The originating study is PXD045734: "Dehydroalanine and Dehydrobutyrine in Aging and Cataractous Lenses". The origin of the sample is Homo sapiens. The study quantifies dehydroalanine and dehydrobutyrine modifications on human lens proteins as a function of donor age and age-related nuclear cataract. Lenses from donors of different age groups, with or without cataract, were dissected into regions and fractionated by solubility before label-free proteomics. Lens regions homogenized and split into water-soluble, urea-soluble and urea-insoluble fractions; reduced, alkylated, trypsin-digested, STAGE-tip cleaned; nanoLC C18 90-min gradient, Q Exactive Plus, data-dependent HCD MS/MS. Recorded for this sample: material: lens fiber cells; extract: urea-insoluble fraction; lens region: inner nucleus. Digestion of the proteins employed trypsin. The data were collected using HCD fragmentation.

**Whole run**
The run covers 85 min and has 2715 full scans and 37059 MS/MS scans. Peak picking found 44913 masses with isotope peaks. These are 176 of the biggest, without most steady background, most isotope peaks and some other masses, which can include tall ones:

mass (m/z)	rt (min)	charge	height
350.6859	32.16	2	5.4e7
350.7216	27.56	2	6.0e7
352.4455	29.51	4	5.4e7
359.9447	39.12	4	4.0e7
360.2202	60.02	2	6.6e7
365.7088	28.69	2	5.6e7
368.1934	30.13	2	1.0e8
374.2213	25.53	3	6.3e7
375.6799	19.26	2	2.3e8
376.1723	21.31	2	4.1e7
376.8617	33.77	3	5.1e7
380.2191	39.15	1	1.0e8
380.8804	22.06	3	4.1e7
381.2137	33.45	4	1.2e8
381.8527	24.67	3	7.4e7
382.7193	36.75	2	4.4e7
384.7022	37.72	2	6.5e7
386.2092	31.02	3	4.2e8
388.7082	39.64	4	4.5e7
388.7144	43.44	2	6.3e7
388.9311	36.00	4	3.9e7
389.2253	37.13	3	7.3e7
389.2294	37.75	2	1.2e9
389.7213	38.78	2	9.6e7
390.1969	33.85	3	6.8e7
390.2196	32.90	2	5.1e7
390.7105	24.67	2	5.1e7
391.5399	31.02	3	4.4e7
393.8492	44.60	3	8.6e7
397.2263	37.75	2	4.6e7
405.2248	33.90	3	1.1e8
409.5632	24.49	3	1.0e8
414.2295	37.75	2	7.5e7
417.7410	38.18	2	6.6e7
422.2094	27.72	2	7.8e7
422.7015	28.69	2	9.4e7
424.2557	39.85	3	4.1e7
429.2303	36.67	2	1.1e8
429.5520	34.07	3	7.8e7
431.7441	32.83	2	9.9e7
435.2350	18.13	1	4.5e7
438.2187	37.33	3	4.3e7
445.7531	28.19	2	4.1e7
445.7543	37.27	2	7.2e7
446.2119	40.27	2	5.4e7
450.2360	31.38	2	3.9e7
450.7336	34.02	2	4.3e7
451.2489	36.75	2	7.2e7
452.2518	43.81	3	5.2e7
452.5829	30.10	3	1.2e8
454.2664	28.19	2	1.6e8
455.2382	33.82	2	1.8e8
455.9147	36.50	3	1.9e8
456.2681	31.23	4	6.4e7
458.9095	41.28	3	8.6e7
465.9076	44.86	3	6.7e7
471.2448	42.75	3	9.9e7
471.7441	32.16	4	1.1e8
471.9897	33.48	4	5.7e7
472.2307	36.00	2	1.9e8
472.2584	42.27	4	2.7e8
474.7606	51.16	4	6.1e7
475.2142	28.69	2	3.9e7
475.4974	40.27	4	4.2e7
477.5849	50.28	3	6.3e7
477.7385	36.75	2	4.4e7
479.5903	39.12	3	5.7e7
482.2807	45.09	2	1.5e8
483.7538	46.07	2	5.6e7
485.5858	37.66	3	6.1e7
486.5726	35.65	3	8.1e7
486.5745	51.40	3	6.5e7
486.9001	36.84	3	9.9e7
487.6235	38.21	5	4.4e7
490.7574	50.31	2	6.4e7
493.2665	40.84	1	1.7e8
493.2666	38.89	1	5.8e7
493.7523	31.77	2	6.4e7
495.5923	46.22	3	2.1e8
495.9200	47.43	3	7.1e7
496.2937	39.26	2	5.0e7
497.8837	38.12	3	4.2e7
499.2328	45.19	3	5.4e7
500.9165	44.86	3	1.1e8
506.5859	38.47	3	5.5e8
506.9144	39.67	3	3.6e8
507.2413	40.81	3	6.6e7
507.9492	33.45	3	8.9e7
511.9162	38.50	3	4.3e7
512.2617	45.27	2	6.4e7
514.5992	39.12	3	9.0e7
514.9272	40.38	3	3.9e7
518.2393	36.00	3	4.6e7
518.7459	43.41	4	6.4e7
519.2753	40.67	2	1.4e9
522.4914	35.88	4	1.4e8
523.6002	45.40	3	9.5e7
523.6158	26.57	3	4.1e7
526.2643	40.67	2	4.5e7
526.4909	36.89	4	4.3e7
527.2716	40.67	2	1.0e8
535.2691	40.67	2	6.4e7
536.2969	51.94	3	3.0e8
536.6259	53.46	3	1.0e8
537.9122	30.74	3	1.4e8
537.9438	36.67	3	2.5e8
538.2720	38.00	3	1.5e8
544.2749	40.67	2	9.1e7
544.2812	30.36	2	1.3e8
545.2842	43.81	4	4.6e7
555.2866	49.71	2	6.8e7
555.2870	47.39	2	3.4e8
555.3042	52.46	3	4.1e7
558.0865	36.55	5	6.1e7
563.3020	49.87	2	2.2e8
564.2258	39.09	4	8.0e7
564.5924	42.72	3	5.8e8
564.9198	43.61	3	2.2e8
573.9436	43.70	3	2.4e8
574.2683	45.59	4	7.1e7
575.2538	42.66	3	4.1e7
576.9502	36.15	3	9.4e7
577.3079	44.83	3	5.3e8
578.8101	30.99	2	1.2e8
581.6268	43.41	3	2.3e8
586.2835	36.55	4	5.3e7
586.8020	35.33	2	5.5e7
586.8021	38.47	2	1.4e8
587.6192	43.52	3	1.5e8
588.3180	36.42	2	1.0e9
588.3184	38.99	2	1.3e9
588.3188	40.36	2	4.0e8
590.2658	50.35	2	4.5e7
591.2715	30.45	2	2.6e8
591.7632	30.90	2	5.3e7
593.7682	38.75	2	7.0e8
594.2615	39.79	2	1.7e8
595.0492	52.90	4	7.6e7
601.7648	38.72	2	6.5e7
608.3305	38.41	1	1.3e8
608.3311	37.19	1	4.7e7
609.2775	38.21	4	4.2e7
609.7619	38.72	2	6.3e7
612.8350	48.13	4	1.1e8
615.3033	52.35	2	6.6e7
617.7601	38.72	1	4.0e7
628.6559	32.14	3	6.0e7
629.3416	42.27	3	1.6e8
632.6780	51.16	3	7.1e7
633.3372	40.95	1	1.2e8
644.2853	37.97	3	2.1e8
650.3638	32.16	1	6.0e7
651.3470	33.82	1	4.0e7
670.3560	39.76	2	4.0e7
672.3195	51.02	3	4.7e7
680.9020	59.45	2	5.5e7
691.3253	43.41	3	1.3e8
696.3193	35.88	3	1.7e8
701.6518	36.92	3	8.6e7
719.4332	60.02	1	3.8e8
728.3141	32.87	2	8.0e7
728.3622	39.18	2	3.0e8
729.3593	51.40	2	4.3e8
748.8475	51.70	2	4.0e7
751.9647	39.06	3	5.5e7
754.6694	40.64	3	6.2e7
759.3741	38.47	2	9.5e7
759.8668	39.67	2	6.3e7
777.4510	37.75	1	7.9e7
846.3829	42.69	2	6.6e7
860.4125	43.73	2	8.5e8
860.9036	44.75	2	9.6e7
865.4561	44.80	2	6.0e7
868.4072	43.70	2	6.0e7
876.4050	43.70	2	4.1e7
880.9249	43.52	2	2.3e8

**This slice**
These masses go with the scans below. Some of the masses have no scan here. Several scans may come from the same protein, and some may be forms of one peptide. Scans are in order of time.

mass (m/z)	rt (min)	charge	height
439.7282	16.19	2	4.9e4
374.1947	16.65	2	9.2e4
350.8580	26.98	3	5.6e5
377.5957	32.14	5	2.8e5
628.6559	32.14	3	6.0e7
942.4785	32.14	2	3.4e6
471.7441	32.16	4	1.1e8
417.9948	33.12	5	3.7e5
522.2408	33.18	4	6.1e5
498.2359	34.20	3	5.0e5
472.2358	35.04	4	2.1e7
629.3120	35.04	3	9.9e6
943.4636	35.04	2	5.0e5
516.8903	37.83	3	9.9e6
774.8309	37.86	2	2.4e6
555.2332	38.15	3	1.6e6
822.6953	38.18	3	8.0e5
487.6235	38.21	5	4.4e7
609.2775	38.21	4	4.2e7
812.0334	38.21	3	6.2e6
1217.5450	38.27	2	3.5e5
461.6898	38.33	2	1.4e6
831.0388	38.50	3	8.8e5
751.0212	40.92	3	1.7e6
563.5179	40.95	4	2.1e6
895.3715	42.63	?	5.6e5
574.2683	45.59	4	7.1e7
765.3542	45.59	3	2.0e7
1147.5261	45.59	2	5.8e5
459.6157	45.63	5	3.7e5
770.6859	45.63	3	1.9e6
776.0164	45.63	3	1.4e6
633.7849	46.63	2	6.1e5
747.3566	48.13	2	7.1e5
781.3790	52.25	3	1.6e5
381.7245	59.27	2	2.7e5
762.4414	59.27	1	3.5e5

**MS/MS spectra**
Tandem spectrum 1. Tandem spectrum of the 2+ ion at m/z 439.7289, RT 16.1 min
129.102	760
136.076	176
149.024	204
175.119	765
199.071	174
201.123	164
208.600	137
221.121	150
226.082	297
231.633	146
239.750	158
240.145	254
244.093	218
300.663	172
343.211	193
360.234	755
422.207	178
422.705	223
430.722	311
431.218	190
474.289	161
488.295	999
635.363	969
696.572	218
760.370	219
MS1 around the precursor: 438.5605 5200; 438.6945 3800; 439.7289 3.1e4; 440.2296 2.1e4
Fragment annotation: 175.119 (y1) | 226.082 (b2-H2O) | 244.093 (b2) | 343.211 (y3-NH3) | 360.234 (y3) | 430.722 (precursor-H2O++) | 431.218 (precursor-NH3++) | 488.295 (y4) | 635.363 (y5)
Ranked matches:
1) ENFQGKR (fairly confident)

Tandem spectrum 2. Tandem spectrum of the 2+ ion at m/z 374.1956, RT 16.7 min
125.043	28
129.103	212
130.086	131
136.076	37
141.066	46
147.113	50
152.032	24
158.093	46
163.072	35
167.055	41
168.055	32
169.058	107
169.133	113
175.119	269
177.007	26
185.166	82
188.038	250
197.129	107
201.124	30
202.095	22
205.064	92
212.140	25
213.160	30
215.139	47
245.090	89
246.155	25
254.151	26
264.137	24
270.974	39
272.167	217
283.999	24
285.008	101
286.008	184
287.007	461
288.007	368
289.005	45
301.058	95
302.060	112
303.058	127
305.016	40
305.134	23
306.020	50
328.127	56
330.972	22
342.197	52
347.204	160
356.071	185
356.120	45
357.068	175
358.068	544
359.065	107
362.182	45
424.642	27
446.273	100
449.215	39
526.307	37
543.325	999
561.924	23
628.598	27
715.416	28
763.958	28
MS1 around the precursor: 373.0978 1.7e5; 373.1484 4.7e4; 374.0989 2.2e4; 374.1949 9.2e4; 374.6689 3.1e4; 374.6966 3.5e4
Fragment annotation: 141.066 (b2-CH4SO) | 158.093 (y1-NH3) | 175.119 (y1) | 205.064 (b2) | 246.155 (y2) | 272.167 (y5++) | 342.197 (precursor-CH4SO++) | 347.204 (y3) | 446.273 (y4) | 543.325 (y5)
Ranked matches:
1) GM[+15.9949]PVTAR (confident)

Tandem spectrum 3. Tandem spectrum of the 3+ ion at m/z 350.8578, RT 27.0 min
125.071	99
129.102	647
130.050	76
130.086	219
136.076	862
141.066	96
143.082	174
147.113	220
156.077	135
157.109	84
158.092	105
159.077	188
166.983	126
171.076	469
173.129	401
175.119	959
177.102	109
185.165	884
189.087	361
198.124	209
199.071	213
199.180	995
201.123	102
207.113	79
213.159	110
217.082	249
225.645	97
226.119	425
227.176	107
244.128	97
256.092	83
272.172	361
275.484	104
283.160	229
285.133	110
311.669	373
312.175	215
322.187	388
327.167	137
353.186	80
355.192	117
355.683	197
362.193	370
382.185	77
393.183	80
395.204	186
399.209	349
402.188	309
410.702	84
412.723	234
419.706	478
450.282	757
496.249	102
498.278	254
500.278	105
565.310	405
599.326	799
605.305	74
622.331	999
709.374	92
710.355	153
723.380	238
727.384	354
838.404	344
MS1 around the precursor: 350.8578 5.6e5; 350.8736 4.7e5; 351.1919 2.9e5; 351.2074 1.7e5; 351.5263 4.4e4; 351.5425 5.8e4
Fragment annotation: 157.109 (y1-H2O) | 158.092 (y1-NH3) | 175.119 (y1) | 185.165 (a2) | 213.159 (b2) | 225.645 (y3++) | 283.160 (y4++) | 311.669 (y5++) | 322.187 (y2) | 353.186 (y6-H2O++) | 362.193 (y6++) | 410.702 (y7-H2O++) | 419.706 (y7++) | 450.282 (y3) | 565.310 (y4) | 605.305 (y5-NH3) | 622.331 (y5) | 723.380 (y6) | 838.404 (y7)
Ranked matches:
1) LVDTGDKFR (confident)

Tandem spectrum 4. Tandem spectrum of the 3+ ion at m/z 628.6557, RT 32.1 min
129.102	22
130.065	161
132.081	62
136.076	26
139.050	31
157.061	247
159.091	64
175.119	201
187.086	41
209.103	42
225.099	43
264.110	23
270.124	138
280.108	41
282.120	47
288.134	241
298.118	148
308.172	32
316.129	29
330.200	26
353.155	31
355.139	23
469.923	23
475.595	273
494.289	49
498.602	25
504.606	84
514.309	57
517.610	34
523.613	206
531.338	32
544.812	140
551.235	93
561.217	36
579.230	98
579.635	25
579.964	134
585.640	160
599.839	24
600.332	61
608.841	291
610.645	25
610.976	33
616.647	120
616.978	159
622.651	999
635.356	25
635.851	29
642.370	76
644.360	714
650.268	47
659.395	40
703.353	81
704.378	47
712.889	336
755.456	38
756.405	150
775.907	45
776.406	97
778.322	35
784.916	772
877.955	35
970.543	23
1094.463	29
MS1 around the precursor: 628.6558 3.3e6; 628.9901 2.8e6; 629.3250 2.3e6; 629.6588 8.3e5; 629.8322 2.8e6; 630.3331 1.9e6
Fragment annotation: 159.091 (imm. W) | 175.119 (y1) | 209.103 (int. HA) | 225.099 (int. SH) | 264.110 (int. GSH-H2O) | 282.120 (int. GSH) | 288.134 (a2) | 298.118 (b2-H2O) | 316.129 (b2) | 330.200 (y5++) | 353.155 (int. GSHA) | 355.139 (b3-H2O) | 494.289 (y8++) | 504.606 (y13+++) | 514.309 (y4-NH3) | 523.613 (y14+++) | 531.338 (y4) | 544.812 (y9++) | 579.230 (b5-H2O) | 585.640 (y15+++) | 599.839 (y10-H2O++) | 600.332 (y10-NH3++) | 608.841 (y10++) | 622.651 (precursor-H2O+++) | 635.356 (y11-H2O++) | 635.851 (y11-NH3++) | 642.370 (y5-NH3) | 644.360 (y11++) | 650.268 (b6-H2O) | 659.395 (y5) | 704.378 (y12-NH3++) | 712.889 (y12++) | 755.456 (y6-NH3) | 756.405 (y13++) | 775.907 (y14-H2O++) | 776.406 (y14-NH3++) | 778.322 (b7-H2O) | 784.916 (y14++) | 877.955 (y15++) | 970.543 (y8-NH3) | 1094.463 (b10-H2O)
Ranked matches:
1) EWGSHAQTSQIQSIRR (confident)

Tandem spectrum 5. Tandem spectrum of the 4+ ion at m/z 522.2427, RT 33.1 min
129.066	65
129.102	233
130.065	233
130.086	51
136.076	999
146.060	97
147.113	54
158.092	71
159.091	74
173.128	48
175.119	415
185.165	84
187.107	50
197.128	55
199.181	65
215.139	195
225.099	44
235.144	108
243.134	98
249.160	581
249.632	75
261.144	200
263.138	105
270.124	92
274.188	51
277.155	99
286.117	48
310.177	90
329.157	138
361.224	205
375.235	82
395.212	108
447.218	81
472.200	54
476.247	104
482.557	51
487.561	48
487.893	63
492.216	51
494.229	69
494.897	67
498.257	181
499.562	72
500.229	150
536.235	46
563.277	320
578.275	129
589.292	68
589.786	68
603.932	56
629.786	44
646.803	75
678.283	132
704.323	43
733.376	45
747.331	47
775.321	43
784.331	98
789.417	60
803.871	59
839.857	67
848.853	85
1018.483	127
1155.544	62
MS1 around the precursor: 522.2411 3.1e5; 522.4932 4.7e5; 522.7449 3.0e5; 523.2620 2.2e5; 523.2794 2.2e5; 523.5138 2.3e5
Fragment annotation: 136.076 (imm. Y) | 158.092 (y1-NH3) | 159.091 (imm. W) | 175.119 (y1) | 215.139 (int. LE-CO) | 243.134 (int. LE) | 249.160 (a2) | 249.632 (y3++) | 277.155 (b2) | 395.212 (y5++) | 498.257 (y3) | 578.275 (y9++) | 603.932 (y14+++) | 646.803 (y10++) | 704.323 (y11++) | 775.321 (y12-H2O++) | 784.331 (y12++) | 789.417 (y5) | 839.857 (y13-H2O++) | 848.853 (y13++) | 1018.483 (y8) | 1155.544 (y9)
Ranked matches:
1) YILEC[+57.0215]DHHGGDYKHWR (confident)

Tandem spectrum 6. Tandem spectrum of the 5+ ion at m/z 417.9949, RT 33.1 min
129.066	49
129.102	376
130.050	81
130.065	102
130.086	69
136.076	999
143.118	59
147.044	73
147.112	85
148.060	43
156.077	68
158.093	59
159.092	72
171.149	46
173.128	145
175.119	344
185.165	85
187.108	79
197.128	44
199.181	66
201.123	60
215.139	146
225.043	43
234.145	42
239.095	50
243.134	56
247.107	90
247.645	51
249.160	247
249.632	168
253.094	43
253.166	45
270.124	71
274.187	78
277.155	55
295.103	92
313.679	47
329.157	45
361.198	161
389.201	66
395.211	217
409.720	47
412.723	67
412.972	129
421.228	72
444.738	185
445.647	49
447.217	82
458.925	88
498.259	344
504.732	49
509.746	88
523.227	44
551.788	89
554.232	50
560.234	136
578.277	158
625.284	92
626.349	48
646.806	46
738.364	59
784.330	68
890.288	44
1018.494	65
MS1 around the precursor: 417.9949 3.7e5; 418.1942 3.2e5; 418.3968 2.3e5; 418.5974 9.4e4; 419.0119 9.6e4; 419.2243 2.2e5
The same neutral mass as scan 5, in a different charge state and at about the same time. Shared peaks include that scan's y1, y3, y3++, y5++, y8, y9++, y10++ and y12++.
Fragment annotation: 136.076 (imm. Y) | 158.093 (y1-NH3) | 159.092 (imm. W) | 175.119 (y1) | 215.139 (int. LE-CO) | 243.134 (int. LE) | 249.160 (a2) | 249.632 (y3++) | 253.094 (int. DH) | 277.155 (b2) | 313.679 (y4++) | 361.198 (y2) | 395.211 (y5++) | 498.259 (y3) | 509.746 (y8++) | 523.227 (y12+++) | 554.232 (b9-H2O++) | 578.277 (y9++) | 626.349 (y4) | 646.806 (y10++) | 784.330 (y12++) | 1018.494 (y8)
Ranked matches:
1) YILEC[+57.0215]DHHGGDYKHWR (confident)

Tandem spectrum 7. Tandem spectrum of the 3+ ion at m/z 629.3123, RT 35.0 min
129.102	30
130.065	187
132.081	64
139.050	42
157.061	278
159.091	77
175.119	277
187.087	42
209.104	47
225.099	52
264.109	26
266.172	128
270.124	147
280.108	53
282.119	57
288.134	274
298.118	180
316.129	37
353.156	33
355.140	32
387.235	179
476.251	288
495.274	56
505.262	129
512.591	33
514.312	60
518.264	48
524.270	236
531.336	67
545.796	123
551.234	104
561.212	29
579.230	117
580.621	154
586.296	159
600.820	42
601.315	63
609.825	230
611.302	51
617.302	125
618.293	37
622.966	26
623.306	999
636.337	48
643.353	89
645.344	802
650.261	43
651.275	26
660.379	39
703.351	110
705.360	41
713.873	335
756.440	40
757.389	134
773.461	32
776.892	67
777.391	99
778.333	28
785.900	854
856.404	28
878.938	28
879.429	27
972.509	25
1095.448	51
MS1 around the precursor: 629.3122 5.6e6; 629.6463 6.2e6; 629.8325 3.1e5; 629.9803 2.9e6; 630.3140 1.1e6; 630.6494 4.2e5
Compared with scan 4, this peptide measures about 1.97 Da heavier. The peaks in common include that scan's b2, y1 and y4. Shifted by that mass, divided by the ion's charge: that scan's y8++ to 495.274, y9++ to 545.796, y10++ to 609.825, y11++ to 645.344, y12++ to 713.873.
Fragment annotation: 159.091 (imm. W) | 175.119 (y1) | 209.104 (int. HA) | 225.099 (int. SH) | 264.109 (int. GSH-H2O) | 266.172 (y4++) | 282.119 (int. GSH) | 288.134 (a2) | 298.118 (b2-H2O) | 316.129 (b2) | 353.156 (int. GSHA) | 355.140 (b3-H2O) | 387.235 (y6++) | 495.274 (y8++) | 505.262 (y13+++) | 514.312 (y4-NH3) | 524.270 (y14+++) | 531.336 (y4) | 545.796 (y9++) | 579.230 (b5-H2O) | 586.296 (y15+++) | 600.820 (y10-H2O++) | 601.315 (y10-NH3++) | 609.825 (y10++) | 623.306 (precursor-H2O+++) | 636.337 (y11-H2O++) | 643.353 (y5-NH3) | 645.344 (y11++) | 650.261 (b6-H2O) | 660.379 (y5) | 705.360 (y12-NH3++) | 713.873 (y12++) | 756.440 (y6-NH3) | 757.389 (y13++) | 773.461 (y6) | 776.892 (y14-H2O++) | 777.391 (y14-NH3++) | 778.333 (b7-H2O) | 785.900 (y14++) | 856.404 (b15++) | 878.938 (y15++) | 972.509 (y8-NH3) | 1095.448 (b10-H2O)
Ranked matches:
1) EWGSHAQTSQ[+0.9840]IQ[+0.9840]SIRR (confident)

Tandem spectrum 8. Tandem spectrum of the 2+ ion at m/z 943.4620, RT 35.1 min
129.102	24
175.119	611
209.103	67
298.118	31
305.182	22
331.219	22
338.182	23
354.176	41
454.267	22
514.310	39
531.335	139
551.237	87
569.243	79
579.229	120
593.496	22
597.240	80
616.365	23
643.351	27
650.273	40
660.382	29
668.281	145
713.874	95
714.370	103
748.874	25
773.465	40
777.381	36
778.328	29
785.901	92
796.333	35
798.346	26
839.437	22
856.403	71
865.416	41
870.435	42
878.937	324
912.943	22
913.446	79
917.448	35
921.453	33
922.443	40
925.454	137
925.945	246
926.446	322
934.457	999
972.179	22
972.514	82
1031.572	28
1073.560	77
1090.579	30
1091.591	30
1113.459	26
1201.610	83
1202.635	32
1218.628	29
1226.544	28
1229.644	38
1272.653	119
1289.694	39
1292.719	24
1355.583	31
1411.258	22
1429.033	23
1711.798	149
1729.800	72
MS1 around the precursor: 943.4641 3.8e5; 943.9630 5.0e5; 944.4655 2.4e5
Same neutral mass as scan 7, in a different charge state and at about the same time. Recurring here: scan 7's b15++, y1, y4, y5, y6, y12++, y14++ and y15++.
Fragment annotation: 175.119 (y1) | 209.103 (int. HA) | 298.118 (b2-H2O) | 331.219 (y2) | 514.310 (y4-NH3) | 531.335 (y4) | 569.243 (a5) | 579.229 (b5-H2O) | 597.240 (b5) | 643.351 (y5-NH3) | 650.273 (b6-H2O) | 660.382 (y5) | 668.281 (b6) | 713.874 (y12++) | 714.370 (y12++ isotope) | 748.874 (y13-NH3++) | 773.465 (y6) | 777.381 (y14-NH3++) | 778.328 (b7-H2O) | 785.901 (y14++) | 796.333 (b7) | 856.403 (b15++) | 870.435 (y15-NH3++) | 878.937 (y15++) | 934.457 (precursor-H2O++) | 972.514 (y8-NH3) | 1073.560 (y9-NH3) | 1090.579 (y9) | 1091.591 (y9 isotope) | 1113.459 (b10) | 1201.610 (y10-NH3) | 1218.628 (y10) | 1226.544 (b11) | 1272.653 (y11-NH3) | 1289.694 (y11) | 1355.583 (b12) | 1711.798 (b15)
Ranked matches:
1) EWGSHAQTSQ[+0.9840]IQ[+0.9840]SIRR (confident)

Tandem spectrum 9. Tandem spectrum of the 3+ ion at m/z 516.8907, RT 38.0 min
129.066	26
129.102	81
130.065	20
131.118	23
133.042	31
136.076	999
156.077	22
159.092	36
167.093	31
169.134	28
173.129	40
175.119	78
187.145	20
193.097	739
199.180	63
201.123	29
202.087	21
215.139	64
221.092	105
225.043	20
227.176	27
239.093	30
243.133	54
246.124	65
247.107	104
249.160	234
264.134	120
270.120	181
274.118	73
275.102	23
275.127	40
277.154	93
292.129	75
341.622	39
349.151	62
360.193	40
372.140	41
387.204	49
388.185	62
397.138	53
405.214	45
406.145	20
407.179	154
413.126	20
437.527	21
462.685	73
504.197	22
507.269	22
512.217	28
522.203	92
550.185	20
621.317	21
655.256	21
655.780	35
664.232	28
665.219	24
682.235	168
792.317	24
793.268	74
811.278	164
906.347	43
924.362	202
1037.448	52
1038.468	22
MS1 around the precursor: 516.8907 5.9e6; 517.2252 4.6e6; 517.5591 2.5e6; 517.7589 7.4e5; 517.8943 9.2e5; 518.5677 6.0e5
Fragment annotation: 133.042 (imm. C(cam)) | 136.076 (imm. Y) | 193.097 (a2) | 199.180 (int. IL-CO) | 215.139 (int. LE-CO) | 221.092 (b2) | 227.176 (int. IL) | 243.133 (int. LE) | 249.160 (int. YI-CO) | 264.134 (int. YQ-CO) | 270.120 (y3) | 275.127 (int. HH) | 277.154 (int. YI) | 292.129 (int. YQ) | 341.622 (y6++) | 349.151 (b3) | 397.138 (y7-H2O++) | 405.214 (int. QYI) | 406.145 (y7++) | 407.179 (y4) | 413.126 (int. C[+57.0215]DH) | 462.685 (y8++) | 504.197 (y5-H2O) | 512.217 (b4) | 522.203 (y5) | 550.185 (int. C[+57.0215]DHH) | 655.780 (y11-H2O++) | 664.232 (y6-H2O) | 682.235 (y6) | 793.268 (y7-H2O) | 811.278 (y7) | 906.347 (y8-H2O) | 924.362 (y8) | 1037.448 (y9)
Ranked matches:
1) GYQYILEC[+57.0215]DHHGG (confident)

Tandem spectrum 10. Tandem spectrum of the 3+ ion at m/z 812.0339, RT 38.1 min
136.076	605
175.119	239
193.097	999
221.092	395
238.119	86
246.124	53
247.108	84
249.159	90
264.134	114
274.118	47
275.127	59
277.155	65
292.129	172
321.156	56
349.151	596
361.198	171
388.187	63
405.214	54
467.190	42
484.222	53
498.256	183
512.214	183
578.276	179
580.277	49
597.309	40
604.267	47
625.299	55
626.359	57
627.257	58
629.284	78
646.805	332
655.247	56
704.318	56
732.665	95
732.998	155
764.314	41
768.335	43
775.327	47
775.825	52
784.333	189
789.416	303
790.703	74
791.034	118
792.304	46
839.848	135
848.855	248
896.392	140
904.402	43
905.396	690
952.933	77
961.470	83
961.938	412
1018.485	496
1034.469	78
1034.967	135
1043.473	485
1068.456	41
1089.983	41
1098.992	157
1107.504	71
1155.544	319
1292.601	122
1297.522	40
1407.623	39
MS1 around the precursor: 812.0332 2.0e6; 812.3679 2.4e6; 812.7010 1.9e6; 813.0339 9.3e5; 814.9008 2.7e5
Compared with scan 5, the neutral mass is about 348.14 Da heavier. The peaks in common include that scan's y5, y8, y9, y9++, y10++, y11++, y12++ and y13++. Shifted by that mass: scan 5's b2 to 625.299 (b5 here).
Fragment annotation: 136.076 (imm. Y) | 175.119 (y1) | 193.097 (a2) | 221.092 (b2) | 249.159 (int. YI-CO) | 264.134 (int. YQ-CO) | 275.127 (int. HH) | 277.155 (int. YI) | 292.129 (int. YQ) | 321.156 (a3) | 349.151 (b3) | 361.198 (y2) | 405.214 (int. QYI) | 484.222 (a4) | 498.256 (y3) | 512.214 (b4) | 578.276 (y9++) | 625.299 (b5) | 626.359 (y4) | 646.805 (y10++) | 704.318 (y11++) | 775.327 (y12-H2O++) | 775.825 (y12-NH3++) | 784.333 (y12++) | 789.416 (y5) | 839.848 (y13-H2O++) | 848.855 (y13++) | 896.392 (y14-H2O++) | 905.396 (y14++) | 952.933 (y15-H2O++) | 961.470 (y7) | 961.938 (y15++) | 1018.485 (y8) | 1034.469 (y16-H2O++) | 1034.967 (y16-NH3++) | 1043.473 (y16++) | 1098.992 (y17-NH3++) | 1107.504 (y17++) | 1155.544 (y9) | 1292.601 (y10) | 1407.623 (y11)
Ranked matches:
1) GYQYILEC[+57.0215]DHHGGDYKHWR (confident)

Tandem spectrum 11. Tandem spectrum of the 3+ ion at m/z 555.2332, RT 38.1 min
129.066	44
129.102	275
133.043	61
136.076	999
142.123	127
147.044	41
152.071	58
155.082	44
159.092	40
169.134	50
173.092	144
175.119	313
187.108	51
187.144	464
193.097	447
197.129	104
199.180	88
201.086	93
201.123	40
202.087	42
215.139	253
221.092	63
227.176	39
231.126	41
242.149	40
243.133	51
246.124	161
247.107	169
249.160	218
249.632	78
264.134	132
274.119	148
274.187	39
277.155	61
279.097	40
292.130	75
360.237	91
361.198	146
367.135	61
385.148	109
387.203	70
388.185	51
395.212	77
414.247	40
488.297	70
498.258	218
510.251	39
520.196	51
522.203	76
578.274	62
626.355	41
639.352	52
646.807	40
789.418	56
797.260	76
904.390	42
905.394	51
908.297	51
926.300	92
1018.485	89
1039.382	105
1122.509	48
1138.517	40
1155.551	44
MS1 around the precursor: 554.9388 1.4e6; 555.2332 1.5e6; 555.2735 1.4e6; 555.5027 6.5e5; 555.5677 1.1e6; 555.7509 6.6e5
Compared with scan 9, this peptide measures about 115.03 Da heavier. The peaks in common include scan 9's b2. Shifted by that mass: that scan's y3 to 385.148 (y4 here), y4 to 522.203 (y5 here), y6 to 797.260 (y7 here), y7 to 926.300 (y8 here), y8 to 1039.382 (y9 here).
Fragment annotation: 133.043 (imm. C(cam)) | 136.076 (imm. Y) | 193.097 (a2) | 221.092 (b2) | 367.135 (y4-H2O) | 385.148 (y4) | 520.196 (y9++) | 522.203 (y5) | 797.260 (y7) | 908.297 (y8-H2O) | 926.300 (y8) | 1039.382 (y9)
Ranked matches:
1) GYQYILEC[+57.0215]DHHGGD (fairly confident)

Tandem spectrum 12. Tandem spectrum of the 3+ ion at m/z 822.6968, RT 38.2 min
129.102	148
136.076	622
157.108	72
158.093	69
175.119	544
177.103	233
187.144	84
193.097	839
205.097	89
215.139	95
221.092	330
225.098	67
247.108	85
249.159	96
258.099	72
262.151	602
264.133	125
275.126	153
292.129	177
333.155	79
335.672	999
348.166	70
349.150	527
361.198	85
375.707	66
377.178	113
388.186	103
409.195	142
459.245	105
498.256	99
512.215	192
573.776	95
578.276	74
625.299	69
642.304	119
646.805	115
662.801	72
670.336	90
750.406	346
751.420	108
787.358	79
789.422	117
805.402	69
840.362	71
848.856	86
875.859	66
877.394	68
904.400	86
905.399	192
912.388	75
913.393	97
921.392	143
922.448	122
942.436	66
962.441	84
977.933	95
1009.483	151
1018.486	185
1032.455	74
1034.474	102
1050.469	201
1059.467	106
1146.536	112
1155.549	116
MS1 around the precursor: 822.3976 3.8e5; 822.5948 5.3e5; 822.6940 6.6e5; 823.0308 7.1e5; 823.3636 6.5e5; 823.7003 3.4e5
Fragment annotation: none
Ranked matches: unassigned

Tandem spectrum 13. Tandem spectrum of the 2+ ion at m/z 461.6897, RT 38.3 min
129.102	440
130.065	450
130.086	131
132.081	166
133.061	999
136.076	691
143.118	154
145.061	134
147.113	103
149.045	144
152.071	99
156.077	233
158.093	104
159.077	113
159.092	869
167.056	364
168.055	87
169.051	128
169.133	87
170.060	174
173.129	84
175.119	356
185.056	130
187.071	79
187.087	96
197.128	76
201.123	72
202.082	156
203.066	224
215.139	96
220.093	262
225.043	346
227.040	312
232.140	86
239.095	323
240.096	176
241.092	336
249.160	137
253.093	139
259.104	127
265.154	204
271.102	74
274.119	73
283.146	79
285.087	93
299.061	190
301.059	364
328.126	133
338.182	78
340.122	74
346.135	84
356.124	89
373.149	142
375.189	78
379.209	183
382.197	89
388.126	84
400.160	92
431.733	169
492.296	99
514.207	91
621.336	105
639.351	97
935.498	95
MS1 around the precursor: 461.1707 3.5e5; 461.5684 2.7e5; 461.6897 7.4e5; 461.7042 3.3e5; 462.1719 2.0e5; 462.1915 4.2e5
Fragment annotation: 133.061 (y1) | 159.092 (imm. W) | 202.082 (y2-H2O) | 203.066 (y2-NH3) | 220.093 (y2) | 259.104 (y3-H2O) | 274.119 (a2) | 346.135 (y4-H2O) | 373.149 (b3)
Ranked matches:
1) WDAWSGSN (doubtful)

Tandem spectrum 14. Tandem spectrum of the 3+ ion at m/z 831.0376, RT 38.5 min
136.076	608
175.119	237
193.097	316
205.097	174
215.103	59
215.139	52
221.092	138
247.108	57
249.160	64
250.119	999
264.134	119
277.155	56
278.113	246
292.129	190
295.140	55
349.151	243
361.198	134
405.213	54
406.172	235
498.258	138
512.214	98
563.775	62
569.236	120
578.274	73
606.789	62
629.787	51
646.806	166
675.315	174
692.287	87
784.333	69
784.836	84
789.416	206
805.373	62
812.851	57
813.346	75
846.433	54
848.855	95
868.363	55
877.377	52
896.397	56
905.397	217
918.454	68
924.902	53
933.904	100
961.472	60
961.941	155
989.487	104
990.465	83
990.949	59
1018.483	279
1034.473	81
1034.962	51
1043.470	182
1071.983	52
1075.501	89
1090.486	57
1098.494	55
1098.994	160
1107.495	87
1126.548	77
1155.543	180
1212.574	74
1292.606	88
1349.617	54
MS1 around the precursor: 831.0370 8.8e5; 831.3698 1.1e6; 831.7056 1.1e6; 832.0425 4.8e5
Against scan 10, this peptide measures about 57.01 Da heavier. Shared peaks include scan 10's y10, y10++, y12++, y13++, y14++, y15++, y16++ and y17++. Moved by the same mass: scan 10's b3 to 406.172, b4 to 569.236.
Fragment annotation: 136.076 (imm. Y) | 175.119 (y1) | 249.160 (int. YI-CO) | 250.119 (a2) | 264.134 (int. YQ-CO) | 277.155 (int. YI) | 278.113 (b2) | 292.129 (int. YQ) | 361.198 (y2) | 405.213 (int. QYI) | 406.172 (b3) | 498.258 (y3) | 569.236 (b4) | 578.274 (y9++) | 646.806 (y10++) | 784.333 (y12++) | 784.836 (y12++ isotope) | 789.416 (y5) | 848.855 (y13++) | 896.397 (y14-H2O++) | 905.397 (y14++) | 961.472 (y7) | 961.941 (y15++) | 1018.483 (y8) | 1034.473 (y16-H2O++) | 1034.962 (y16-NH3++) | 1043.470 (y16++) | 1098.494 (y17-H2O++) | 1098.994 (y17-NH3++) | 1107.495 (y17++) | 1155.543 (y9) | 1292.606 (y10)
Ranked matches:
1) [+57.0215]-GYQYILEC[+57.0215]DHHGGDYKHWR (leaning)

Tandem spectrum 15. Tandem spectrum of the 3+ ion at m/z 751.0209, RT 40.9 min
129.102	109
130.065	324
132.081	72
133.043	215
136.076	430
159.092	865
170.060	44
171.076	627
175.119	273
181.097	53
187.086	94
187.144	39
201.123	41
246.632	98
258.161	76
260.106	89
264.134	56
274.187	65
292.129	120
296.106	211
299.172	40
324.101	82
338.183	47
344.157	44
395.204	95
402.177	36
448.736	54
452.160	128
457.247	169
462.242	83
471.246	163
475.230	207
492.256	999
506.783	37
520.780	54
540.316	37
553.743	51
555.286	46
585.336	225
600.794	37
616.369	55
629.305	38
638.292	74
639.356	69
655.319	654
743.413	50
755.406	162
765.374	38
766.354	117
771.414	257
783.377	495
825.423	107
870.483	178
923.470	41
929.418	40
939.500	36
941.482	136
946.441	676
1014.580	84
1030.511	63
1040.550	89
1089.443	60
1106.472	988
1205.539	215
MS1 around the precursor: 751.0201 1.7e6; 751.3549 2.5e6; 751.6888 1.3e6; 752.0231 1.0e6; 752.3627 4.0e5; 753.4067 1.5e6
Fragment annotation: 133.043 (imm. C(cam)) | 136.076 (imm. Y) | 159.092 (imm. W) | 175.119 (y1) | 246.632 (y4++) | 260.106 (int. VC[+57.0215]) | 264.134 (int. YQ-CO) | 292.129 (int. YQ) | 296.106 (int. C[+57.0215]Y-CO) | 324.101 (int. C[+57.0215]Y) | 338.183 (y2) | 344.157 (int. QSGA) | 395.204 (y3) | 402.177 (int. SGAW) | 452.160 (int. C[+57.0215]YQ) | 475.230 (y4-NH3) | 492.256 (y4) | 553.743 (y8++) | 638.292 (y5-NH3) | 655.319 (y5) | 766.354 (y6-NH3) | 783.377 (y6) | 929.418 (y7-NH3) | 946.441 (y7) | 1089.443 (y8-NH3) | 1106.472 (y8) | 1205.539 (y9)
Ranked matches:
1) GSMKIQSGAWVC[+57.0215]YQYPGYR (confident)

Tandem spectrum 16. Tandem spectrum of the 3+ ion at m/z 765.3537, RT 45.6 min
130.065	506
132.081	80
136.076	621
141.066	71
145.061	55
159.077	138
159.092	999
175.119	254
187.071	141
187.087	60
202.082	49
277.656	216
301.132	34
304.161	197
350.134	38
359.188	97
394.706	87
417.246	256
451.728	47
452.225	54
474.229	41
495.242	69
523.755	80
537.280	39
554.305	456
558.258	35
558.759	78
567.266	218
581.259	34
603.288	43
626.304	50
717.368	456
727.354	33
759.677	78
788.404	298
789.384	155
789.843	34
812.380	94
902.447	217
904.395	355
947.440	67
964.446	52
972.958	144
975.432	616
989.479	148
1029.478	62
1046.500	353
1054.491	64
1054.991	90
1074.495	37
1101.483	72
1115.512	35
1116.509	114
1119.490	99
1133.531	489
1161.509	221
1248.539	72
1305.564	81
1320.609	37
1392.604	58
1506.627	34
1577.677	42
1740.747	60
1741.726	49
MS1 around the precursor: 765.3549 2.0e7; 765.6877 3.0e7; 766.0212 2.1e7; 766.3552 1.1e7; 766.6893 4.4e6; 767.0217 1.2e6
Fragment annotation: 136.076 (imm. Y) | 145.061 (int. SG) | 159.077 (a2) | 159.092 (imm. W) | 175.119 (y1) | 187.071 (b2) | 202.082 (int. SN) | 277.656 (y4++) | 301.132 (int. YH) | 304.161 (y2) | 350.134 (b3) | 359.188 (y5++) | 394.706 (y6++) | 417.246 (y3) | 451.728 (y7++) | 452.225 (y7++ isotope) | 495.242 (y8++) | 523.755 (y9++) | 537.280 (y4-NH3) | 554.305 (y4) | 558.759 (y10-NH3++) | 567.266 (y10++) | 581.259 (b9++) | 603.288 (b5) | 626.304 (int. PRWDA) | 717.368 (y5) | 759.677 (precursor-NH3+++) | 788.404 (y6) | 812.380 (int. PRWDAW) | 902.447 (y7) | 904.395 (b7) | 947.440 (a8) | 964.446 (y16-NH3++) | 972.958 (y16++) | 975.432 (b8) | 989.479 (y8) | 1029.478 (y9-NH3) | 1046.500 (y9) | 1054.491 (y17++) | 1054.991 (y17++ isotope) | 1115.512 (y10-H2O) | 1116.509 (y10-NH3) | 1133.531 (y10) | 1161.509 (b9) | 1248.539 (b10) | 1305.564 (b11) | 1392.604 (b12) | 1506.627 (b13) | 1577.677 (b14) | 1740.747 (b15)
Ranked matches:
1) GEYPRWDAWSGSNAYHIER (confident)

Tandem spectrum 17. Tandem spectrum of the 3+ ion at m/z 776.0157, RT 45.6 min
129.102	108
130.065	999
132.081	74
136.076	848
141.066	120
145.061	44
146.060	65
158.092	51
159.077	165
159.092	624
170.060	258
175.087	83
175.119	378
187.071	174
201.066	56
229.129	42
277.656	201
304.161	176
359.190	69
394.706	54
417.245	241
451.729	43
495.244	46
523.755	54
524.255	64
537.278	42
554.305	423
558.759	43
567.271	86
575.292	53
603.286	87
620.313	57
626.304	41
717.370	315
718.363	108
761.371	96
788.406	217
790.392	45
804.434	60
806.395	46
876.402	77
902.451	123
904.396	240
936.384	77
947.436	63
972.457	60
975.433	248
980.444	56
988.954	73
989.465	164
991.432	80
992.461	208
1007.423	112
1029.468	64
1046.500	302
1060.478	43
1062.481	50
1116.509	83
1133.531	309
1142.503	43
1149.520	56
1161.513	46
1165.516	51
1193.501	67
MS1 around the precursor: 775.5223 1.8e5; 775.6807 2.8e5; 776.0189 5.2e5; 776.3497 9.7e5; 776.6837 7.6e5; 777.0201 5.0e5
Compared with scan 16, the neutral mass is about 31.99 Da heavier. Recurring here: that scan's y6++, y7, y7++, y8++, y9, y9++, y10 and y10++. Shifted by that mass, divided by the ion's charge: that scan's b9 to 1193.501, y16++ to 988.954.
Fragment annotation: 136.076 (imm. Y) | 145.061 (int. SG) | 158.092 (y1-NH3) | 159.077 (a2) | 159.092 (imm. W) | 175.119 (y1) | 187.071 (b2) | 277.656 (y4++) | 304.161 (y2) | 359.190 (y5++) | 394.706 (y6++) | 417.245 (y3) | 451.729 (y7++) | 495.244 (y8++) | 523.755 (y9++) | 524.255 (y9++ isotope) | 537.278 (y4-NH3) | 554.305 (y4) | 558.759 (y10-NH3++) | 567.271 (y10++) | 575.292 (a5) | 603.286 (b5) | 626.304 (int. PRWDA) | 717.370 (y5) | 788.406 (y6) | 876.402 (a7) | 902.451 (y7) | 904.396 (b7) | 947.436 (a8) | 972.457 (y8-NH3) | 975.433 (b8) | 980.444 (y16-NH3++) | 988.954 (y16++) | 1029.468 (y9-NH3) | 1046.500 (y9) | 1116.509 (y10-NH3) | 1133.531 (y10) | 1193.501 (b9)
Ranked matches:
1) GEYPRWDAW[+31.9898]SGSNAYHIER (leaning)
2) GEYPRW[+31.9898]DAWSGSNAYHIER (doubtful)
Same sequence; the site is what is uncertain.

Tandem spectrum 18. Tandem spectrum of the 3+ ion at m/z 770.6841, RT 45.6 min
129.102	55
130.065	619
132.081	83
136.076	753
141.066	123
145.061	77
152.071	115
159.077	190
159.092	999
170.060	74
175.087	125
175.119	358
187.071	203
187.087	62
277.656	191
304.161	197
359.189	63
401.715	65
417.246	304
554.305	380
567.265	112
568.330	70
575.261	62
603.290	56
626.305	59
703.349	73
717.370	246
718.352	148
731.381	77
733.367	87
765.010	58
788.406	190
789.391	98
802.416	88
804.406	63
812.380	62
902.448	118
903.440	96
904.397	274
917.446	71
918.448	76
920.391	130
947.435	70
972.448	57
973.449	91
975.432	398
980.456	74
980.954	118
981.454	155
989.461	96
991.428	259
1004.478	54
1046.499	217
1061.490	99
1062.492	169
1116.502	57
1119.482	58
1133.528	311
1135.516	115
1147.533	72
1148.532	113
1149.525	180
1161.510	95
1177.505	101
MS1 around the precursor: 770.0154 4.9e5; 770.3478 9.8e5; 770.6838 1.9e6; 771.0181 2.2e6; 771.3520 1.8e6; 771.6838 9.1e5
Fragment annotation: 136.076 (imm. Y) | 145.061 (int. SG) | 159.077 (a2) | 159.092 (imm. W) | 175.119 (y1) | 187.071 (b2) | 277.656 (y4++) | 304.161 (y2) | 359.189 (y5++) | 417.246 (y3) | 554.305 (y4) | 567.265 (y10++) | 603.290 (b5) | 626.305 (int. PRWDA) | 717.370 (y5) | 765.010 (precursor-NH3+++) | 788.406 (y6) | 902.448 (y7) | 904.397 (b7) | 947.435 (a8) | 972.448 (y8-NH3) | 975.432 (b8) | 980.954 (y16++) | 981.454 (y16++ isotope) | 1046.499 (y9) | 1062.492 (y17++) | 1116.502 (y10-NH3) | 1133.528 (y10) | 1177.505 (b9)
Ranked matches:
1) GEYPRWDAW[+15.9949]SGSNAYHIER (doubtful)
2) GEYPRW[+15.9949]DAWSGSNAYHIER (doubtful)
3) GEYP[+15.9949]RWDAWSGSNAYHIER (doubtful)
Same sequence; the site is what is uncertain.

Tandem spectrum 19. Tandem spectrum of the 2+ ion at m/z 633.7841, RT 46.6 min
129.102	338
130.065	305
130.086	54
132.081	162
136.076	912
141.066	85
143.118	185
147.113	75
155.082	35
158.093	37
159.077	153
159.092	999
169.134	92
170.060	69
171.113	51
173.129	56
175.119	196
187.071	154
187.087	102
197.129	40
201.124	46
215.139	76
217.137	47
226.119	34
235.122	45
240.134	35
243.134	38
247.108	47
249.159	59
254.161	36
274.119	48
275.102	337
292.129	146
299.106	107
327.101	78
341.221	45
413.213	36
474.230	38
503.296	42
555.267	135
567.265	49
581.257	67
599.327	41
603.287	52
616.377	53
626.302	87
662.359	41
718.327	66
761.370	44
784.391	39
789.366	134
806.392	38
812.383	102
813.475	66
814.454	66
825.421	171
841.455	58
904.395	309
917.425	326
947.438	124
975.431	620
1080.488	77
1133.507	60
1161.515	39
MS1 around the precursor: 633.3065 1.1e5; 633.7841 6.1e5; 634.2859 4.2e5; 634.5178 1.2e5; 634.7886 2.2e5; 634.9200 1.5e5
Compared with scan 16, the neutral mass is about 1027.49 Da lighter. Recurring here: scan 16's b2, b5, b7, b8, b9 and b9++.
Fragment annotation: 136.076 (imm. Y) | 159.077 (a2) | 159.092 (imm. W) | 187.071 (b2) | 254.161 (int. PR) | 274.119 (y2-H2O) | 292.129 (y2) | 555.267 (int. PRWD) | 581.257 (b9++) | 603.287 (b5) | 626.302 (int. PRWDA) | 761.370 (a6) | 789.366 (b6) | 812.383 (int. PRWDAW) | 904.395 (b7) | 917.425 (y7) | 947.438 (a8) | 975.431 (b8) | 1080.488 (y8) | 1161.515 (b9)
Ranked matches:
1) GEYPRWDAWS (confident)

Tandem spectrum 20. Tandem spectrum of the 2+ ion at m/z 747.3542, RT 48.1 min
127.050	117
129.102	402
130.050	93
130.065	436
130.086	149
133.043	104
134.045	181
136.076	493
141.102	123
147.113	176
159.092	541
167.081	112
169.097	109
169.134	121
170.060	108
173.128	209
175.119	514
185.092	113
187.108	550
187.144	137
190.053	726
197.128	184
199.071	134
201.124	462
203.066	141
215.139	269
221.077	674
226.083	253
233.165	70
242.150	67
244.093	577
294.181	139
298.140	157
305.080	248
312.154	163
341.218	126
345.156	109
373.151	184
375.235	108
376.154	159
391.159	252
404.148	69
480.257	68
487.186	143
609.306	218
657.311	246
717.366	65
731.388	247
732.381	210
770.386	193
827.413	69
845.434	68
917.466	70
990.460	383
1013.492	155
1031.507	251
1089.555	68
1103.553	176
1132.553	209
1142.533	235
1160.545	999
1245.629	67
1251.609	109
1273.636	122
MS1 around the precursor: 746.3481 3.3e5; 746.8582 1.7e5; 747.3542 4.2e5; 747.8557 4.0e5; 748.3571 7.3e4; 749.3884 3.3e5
Fragment annotation: 134.045 (y1) | 159.092 (imm. W) | 203.066 (y2-H2O) | 221.077 (y2) | 226.083 (b2-H2O) | 244.093 (b2) | 373.151 (b3-H2O) | 391.159 (b3) | 717.366 (b6) | 827.413 (b7-H2O) | 845.434 (b7) | 990.460 (y8) | 1013.492 (b8-H2O) | 1031.507 (b8) | 1103.553 (y9) | 1132.553 (a9) | 1142.533 (b9-H2O) | 1160.545 (b9) | 1245.629 (a10) | 1273.636 (b10)
Ranked matches:
1) ENFIGRQWEISD (confident)

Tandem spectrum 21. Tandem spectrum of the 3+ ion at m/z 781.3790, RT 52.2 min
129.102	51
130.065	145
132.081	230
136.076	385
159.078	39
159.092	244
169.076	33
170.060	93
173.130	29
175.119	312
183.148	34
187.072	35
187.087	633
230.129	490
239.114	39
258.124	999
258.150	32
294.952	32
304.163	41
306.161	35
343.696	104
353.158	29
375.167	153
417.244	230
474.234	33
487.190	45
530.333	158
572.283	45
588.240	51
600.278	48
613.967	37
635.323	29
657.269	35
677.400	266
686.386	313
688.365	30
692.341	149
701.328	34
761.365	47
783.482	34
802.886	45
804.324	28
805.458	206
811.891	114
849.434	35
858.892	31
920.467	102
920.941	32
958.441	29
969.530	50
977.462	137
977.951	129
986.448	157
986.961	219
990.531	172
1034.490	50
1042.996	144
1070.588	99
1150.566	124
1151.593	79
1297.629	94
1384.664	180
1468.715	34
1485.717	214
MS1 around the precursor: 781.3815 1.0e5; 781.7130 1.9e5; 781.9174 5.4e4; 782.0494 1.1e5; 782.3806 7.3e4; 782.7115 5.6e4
Fragment annotation: 136.076 (imm. Y) | 159.092 (imm. W) | 175.119 (y1) | 230.129 (a2) | 239.114 (int. HT) | 258.124 (b2) | 304.163 (y2) | 417.244 (y3) | 487.190 (int. GYEH) | 530.333 (y4) | 677.400 (y5) | 802.886 (y13-H2O++) | 805.458 (y6) | 811.891 (y13++) | 958.441 (b8) | 977.462 (y16-H2O++) | 977.951 (y16-NH3++) | 986.448 (y16++) | 990.531 (y8) | 1034.490 (y17-NH3++) | 1042.996 (y17++) | 1150.566 (y9) | 1297.629 (y10) | 1384.664 (y11) | 1485.717 (y12)
Ranked matches:
1) AWIGYEHTSFC[+57.0215]GQQFILER (confident)

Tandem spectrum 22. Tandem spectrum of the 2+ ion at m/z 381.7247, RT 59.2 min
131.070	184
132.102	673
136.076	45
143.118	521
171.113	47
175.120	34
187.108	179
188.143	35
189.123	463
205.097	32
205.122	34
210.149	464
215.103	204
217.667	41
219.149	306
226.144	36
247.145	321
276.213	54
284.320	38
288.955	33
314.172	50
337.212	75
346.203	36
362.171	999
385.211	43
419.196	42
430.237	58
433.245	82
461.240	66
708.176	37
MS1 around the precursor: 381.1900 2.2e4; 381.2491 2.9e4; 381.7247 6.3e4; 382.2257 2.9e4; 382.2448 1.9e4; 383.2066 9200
Fragment annotation: 132.102 (y1) | 171.113 (y2-H2O) | 187.108 (int. VD-CO) | 189.123 (y2) | 215.103 (int. VD) | 219.149 (a2) | 247.145 (b2) | 314.172 (int. VDV) | 362.171 (b3) | 385.211 (int. DVLG) | 433.245 (a4) | 461.240 (b4)
Ranked matches:
1) FVDVLGL (fairly confident)

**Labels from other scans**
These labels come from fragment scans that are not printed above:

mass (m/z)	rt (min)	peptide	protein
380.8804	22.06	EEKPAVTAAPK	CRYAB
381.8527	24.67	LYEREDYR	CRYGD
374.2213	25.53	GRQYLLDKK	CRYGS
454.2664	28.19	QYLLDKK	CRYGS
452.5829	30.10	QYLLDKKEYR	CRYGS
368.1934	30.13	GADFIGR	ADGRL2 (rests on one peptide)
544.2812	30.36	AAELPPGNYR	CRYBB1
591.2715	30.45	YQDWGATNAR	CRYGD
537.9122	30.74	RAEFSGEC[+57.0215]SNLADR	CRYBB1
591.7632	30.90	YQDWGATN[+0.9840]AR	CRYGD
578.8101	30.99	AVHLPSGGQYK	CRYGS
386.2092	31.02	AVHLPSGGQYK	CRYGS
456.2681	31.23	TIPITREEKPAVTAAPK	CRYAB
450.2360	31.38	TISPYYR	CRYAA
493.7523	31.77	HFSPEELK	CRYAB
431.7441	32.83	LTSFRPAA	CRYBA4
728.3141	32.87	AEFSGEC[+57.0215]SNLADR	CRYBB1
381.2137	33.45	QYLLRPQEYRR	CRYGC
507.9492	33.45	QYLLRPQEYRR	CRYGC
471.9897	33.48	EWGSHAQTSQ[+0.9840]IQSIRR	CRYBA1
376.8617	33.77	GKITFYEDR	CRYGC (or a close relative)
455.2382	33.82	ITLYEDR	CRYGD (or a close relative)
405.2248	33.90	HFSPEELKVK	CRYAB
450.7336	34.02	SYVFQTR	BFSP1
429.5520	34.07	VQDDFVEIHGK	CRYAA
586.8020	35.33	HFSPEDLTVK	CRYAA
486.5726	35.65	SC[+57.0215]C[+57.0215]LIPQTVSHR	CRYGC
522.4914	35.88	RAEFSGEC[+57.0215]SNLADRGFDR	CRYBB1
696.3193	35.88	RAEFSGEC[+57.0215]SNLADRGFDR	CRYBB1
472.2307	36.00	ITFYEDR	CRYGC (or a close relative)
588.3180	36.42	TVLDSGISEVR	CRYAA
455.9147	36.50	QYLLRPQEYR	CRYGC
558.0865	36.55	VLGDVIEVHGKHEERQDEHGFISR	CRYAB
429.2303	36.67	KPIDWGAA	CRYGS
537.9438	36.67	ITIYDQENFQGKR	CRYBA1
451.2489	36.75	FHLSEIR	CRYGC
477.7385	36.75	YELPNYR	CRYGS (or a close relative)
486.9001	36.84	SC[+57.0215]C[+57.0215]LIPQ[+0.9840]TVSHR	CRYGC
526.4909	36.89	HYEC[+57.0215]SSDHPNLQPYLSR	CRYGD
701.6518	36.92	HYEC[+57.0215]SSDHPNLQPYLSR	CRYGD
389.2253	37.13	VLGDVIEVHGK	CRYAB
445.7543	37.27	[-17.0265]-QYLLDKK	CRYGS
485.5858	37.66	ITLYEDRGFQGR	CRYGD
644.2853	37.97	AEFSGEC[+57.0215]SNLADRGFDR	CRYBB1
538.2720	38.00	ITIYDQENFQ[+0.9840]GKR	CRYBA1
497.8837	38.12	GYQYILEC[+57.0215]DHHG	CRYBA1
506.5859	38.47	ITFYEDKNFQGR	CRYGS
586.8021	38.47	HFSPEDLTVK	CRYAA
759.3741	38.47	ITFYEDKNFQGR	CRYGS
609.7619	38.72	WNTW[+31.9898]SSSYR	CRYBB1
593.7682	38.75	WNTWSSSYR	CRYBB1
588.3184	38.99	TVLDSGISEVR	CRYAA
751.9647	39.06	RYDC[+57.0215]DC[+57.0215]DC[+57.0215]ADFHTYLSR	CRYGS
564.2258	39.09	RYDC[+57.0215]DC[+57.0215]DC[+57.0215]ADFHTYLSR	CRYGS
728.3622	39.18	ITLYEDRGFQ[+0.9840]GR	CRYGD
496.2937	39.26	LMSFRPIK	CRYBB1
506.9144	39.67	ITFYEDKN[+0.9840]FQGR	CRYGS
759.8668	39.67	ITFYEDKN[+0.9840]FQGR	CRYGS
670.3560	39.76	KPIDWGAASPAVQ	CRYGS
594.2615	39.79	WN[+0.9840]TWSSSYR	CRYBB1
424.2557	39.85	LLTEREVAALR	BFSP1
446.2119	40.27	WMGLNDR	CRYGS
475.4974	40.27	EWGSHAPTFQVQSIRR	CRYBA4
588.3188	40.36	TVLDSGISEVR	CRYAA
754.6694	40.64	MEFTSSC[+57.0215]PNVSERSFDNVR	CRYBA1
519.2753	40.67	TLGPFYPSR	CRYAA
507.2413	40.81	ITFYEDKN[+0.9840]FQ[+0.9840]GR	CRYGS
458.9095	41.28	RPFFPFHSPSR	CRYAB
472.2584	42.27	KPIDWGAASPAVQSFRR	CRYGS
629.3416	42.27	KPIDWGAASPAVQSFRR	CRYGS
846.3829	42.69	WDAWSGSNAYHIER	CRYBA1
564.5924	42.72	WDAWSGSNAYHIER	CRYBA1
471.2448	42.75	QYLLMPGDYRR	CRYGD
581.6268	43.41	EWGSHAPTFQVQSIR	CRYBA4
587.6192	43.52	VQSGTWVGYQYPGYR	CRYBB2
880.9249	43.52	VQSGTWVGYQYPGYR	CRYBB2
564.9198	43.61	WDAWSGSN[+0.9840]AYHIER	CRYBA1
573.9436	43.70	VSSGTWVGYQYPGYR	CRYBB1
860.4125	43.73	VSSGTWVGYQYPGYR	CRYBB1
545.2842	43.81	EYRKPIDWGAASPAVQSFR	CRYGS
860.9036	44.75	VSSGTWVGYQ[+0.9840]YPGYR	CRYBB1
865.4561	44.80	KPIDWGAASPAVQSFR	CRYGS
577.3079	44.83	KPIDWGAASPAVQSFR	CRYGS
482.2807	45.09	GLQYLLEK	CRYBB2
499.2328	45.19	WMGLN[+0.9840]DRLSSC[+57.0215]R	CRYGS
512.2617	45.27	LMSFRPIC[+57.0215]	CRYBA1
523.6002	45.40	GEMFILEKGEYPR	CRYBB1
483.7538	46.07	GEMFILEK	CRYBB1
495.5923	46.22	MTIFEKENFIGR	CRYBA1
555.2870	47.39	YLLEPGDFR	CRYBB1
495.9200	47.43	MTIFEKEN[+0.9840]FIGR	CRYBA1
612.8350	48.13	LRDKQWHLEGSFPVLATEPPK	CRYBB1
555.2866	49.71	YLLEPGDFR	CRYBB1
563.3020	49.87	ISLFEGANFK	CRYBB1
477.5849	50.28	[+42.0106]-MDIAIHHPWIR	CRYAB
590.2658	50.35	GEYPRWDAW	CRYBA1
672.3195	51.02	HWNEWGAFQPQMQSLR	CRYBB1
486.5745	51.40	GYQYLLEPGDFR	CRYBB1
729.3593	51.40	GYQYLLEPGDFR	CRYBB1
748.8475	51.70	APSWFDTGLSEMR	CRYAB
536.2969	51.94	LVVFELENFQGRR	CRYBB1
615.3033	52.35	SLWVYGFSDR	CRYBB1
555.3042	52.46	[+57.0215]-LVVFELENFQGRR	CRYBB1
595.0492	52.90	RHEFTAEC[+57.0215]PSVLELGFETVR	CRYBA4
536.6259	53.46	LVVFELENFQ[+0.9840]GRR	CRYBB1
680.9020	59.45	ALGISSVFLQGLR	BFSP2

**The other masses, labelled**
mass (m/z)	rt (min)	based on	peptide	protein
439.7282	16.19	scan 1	ENFQGKR	CRYBA1 (or a close relative)
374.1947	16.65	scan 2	GM[+15.9949]PVTAR	PRDX6
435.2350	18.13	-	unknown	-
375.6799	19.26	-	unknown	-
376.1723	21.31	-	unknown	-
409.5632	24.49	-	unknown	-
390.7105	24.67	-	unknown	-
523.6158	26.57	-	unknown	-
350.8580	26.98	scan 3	LVDTGDKFR	SPTBN1
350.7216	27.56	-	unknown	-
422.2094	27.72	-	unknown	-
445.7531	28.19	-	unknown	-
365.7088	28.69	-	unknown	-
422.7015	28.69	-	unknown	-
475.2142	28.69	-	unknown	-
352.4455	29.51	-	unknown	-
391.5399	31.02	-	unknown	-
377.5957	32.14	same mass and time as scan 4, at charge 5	EWGSHAQTSQIQSIRR	CRYBA1
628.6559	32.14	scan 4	EWGSHAQTSQIQSIRR	CRYBA1
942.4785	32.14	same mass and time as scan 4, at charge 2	EWGSHAQTSQIQSIRR	CRYBA1
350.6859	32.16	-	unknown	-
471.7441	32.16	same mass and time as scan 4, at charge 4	EWGSHAQTSQIQSIRR	CRYBA1
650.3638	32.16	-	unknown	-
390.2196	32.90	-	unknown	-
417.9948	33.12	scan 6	YILEC[+57.0215]DHHGGDYKHWR	CRYBA1
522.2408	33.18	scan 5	YILEC[+57.0215]DHHGGDYKHWR	CRYBA1
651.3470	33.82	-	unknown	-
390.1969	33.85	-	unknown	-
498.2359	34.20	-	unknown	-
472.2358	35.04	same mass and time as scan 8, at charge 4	EWGSHAQTSQ[+0.9840]IQ[+0.9840]SIRR	CRYBA1
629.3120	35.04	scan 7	EWGSHAQTSQ[+0.9840]IQ[+0.9840]SIRR	CRYBA1
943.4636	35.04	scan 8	EWGSHAQTSQ[+0.9840]IQ[+0.9840]SIRR	CRYBA1
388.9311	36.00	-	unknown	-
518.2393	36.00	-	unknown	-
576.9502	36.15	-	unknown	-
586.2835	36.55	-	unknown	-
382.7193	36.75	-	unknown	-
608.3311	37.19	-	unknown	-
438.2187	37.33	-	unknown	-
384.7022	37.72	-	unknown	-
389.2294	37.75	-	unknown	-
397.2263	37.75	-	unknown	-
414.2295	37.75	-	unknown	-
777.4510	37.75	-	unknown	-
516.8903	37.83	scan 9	GYQYILEC[+57.0215]DHHGG	CRYBA1
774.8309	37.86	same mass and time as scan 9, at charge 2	GYQYILEC[+57.0215]DHHGG	CRYBA1
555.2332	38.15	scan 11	GYQYILEC[+57.0215]DHHGGD	CRYBA1
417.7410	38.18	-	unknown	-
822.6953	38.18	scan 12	unknown	-
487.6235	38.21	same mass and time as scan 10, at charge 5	GYQYILEC[+57.0215]DHHGGDYKHWR	CRYBA1
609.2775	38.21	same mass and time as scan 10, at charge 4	GYQYILEC[+57.0215]DHHGGDYKHWR	CRYBA1
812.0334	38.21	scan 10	GYQYILEC[+57.0215]DHHGGDYKHWR	CRYBA1
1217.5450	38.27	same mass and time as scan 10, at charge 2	GYQYILEC[+57.0215]DHHGGDYKHWR	CRYBA1
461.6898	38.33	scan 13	WDAWSGSN (only a guess)	CRYBA1, if the peptide is right
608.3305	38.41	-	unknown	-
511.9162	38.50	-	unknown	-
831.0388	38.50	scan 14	[+57.0215]-GYQYILEC[+57.0215]DHHGGDYKHWR (uncertain)	CRYBA1, if the peptide is right
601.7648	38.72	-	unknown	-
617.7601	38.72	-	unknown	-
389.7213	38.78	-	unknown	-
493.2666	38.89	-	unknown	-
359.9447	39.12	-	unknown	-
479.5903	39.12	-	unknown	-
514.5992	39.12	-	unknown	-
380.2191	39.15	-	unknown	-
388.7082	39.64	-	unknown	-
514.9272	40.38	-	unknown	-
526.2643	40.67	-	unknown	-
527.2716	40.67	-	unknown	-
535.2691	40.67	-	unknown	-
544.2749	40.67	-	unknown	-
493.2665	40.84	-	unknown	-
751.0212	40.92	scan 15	GSMKIQSGAWVC[+57.0215]YQYPGYR	CRYBA1
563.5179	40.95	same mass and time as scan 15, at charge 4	GSMKIQSGAWVC[+57.0215]YQYPGYR	CRYBA1
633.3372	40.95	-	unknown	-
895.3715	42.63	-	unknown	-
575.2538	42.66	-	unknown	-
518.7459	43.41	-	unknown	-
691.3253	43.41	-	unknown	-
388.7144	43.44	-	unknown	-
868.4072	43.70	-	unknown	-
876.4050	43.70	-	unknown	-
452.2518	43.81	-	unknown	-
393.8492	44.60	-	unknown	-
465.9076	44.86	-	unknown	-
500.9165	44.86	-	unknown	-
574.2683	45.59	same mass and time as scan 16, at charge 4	GEYPRWDAWSGSNAYHIER	CRYBA1
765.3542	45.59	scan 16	GEYPRWDAWSGSNAYHIER	CRYBA1
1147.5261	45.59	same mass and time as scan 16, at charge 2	GEYPRWDAWSGSNAYHIER	CRYBA1
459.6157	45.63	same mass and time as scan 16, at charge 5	GEYPRWDAWSGSNAYHIER	CRYBA1
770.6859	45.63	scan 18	GEYPRWDAW[+15.9949]SGSNAYHIER (only a guess)	CRYBA1, if the peptide is right
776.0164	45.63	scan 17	GEYPRWDAW[+31.9898]SGSNAYHIER (site uncertain)	CRYBA1
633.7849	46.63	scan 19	GEYPRWDAWS	CRYBA1
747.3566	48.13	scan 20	ENFIGRQWEISD	CRYBA1
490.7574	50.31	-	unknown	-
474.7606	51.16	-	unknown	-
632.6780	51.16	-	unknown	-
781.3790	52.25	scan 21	AWIGYEHTSFC[+57.0215]GQQFILER	CRYBA1
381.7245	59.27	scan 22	FVDVLGL	UCHL1
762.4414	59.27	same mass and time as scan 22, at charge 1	FVDVLGL	UCHL1
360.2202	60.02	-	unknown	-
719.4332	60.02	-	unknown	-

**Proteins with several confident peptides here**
- Scans 1, 4, 5, 6, 7, 8, 9, 10, 11, 15, 16, 17, 19, 20 and 21: 11 peptides of Beta-crystallin A3 (CRYBA1, P05813). These scans cover residues 39-45, 72-109, 132-143 and 159-212 of its 215 residues. 1 of the peptides could also come from a close relative. Scans 13, 14 and 18 may belong here too.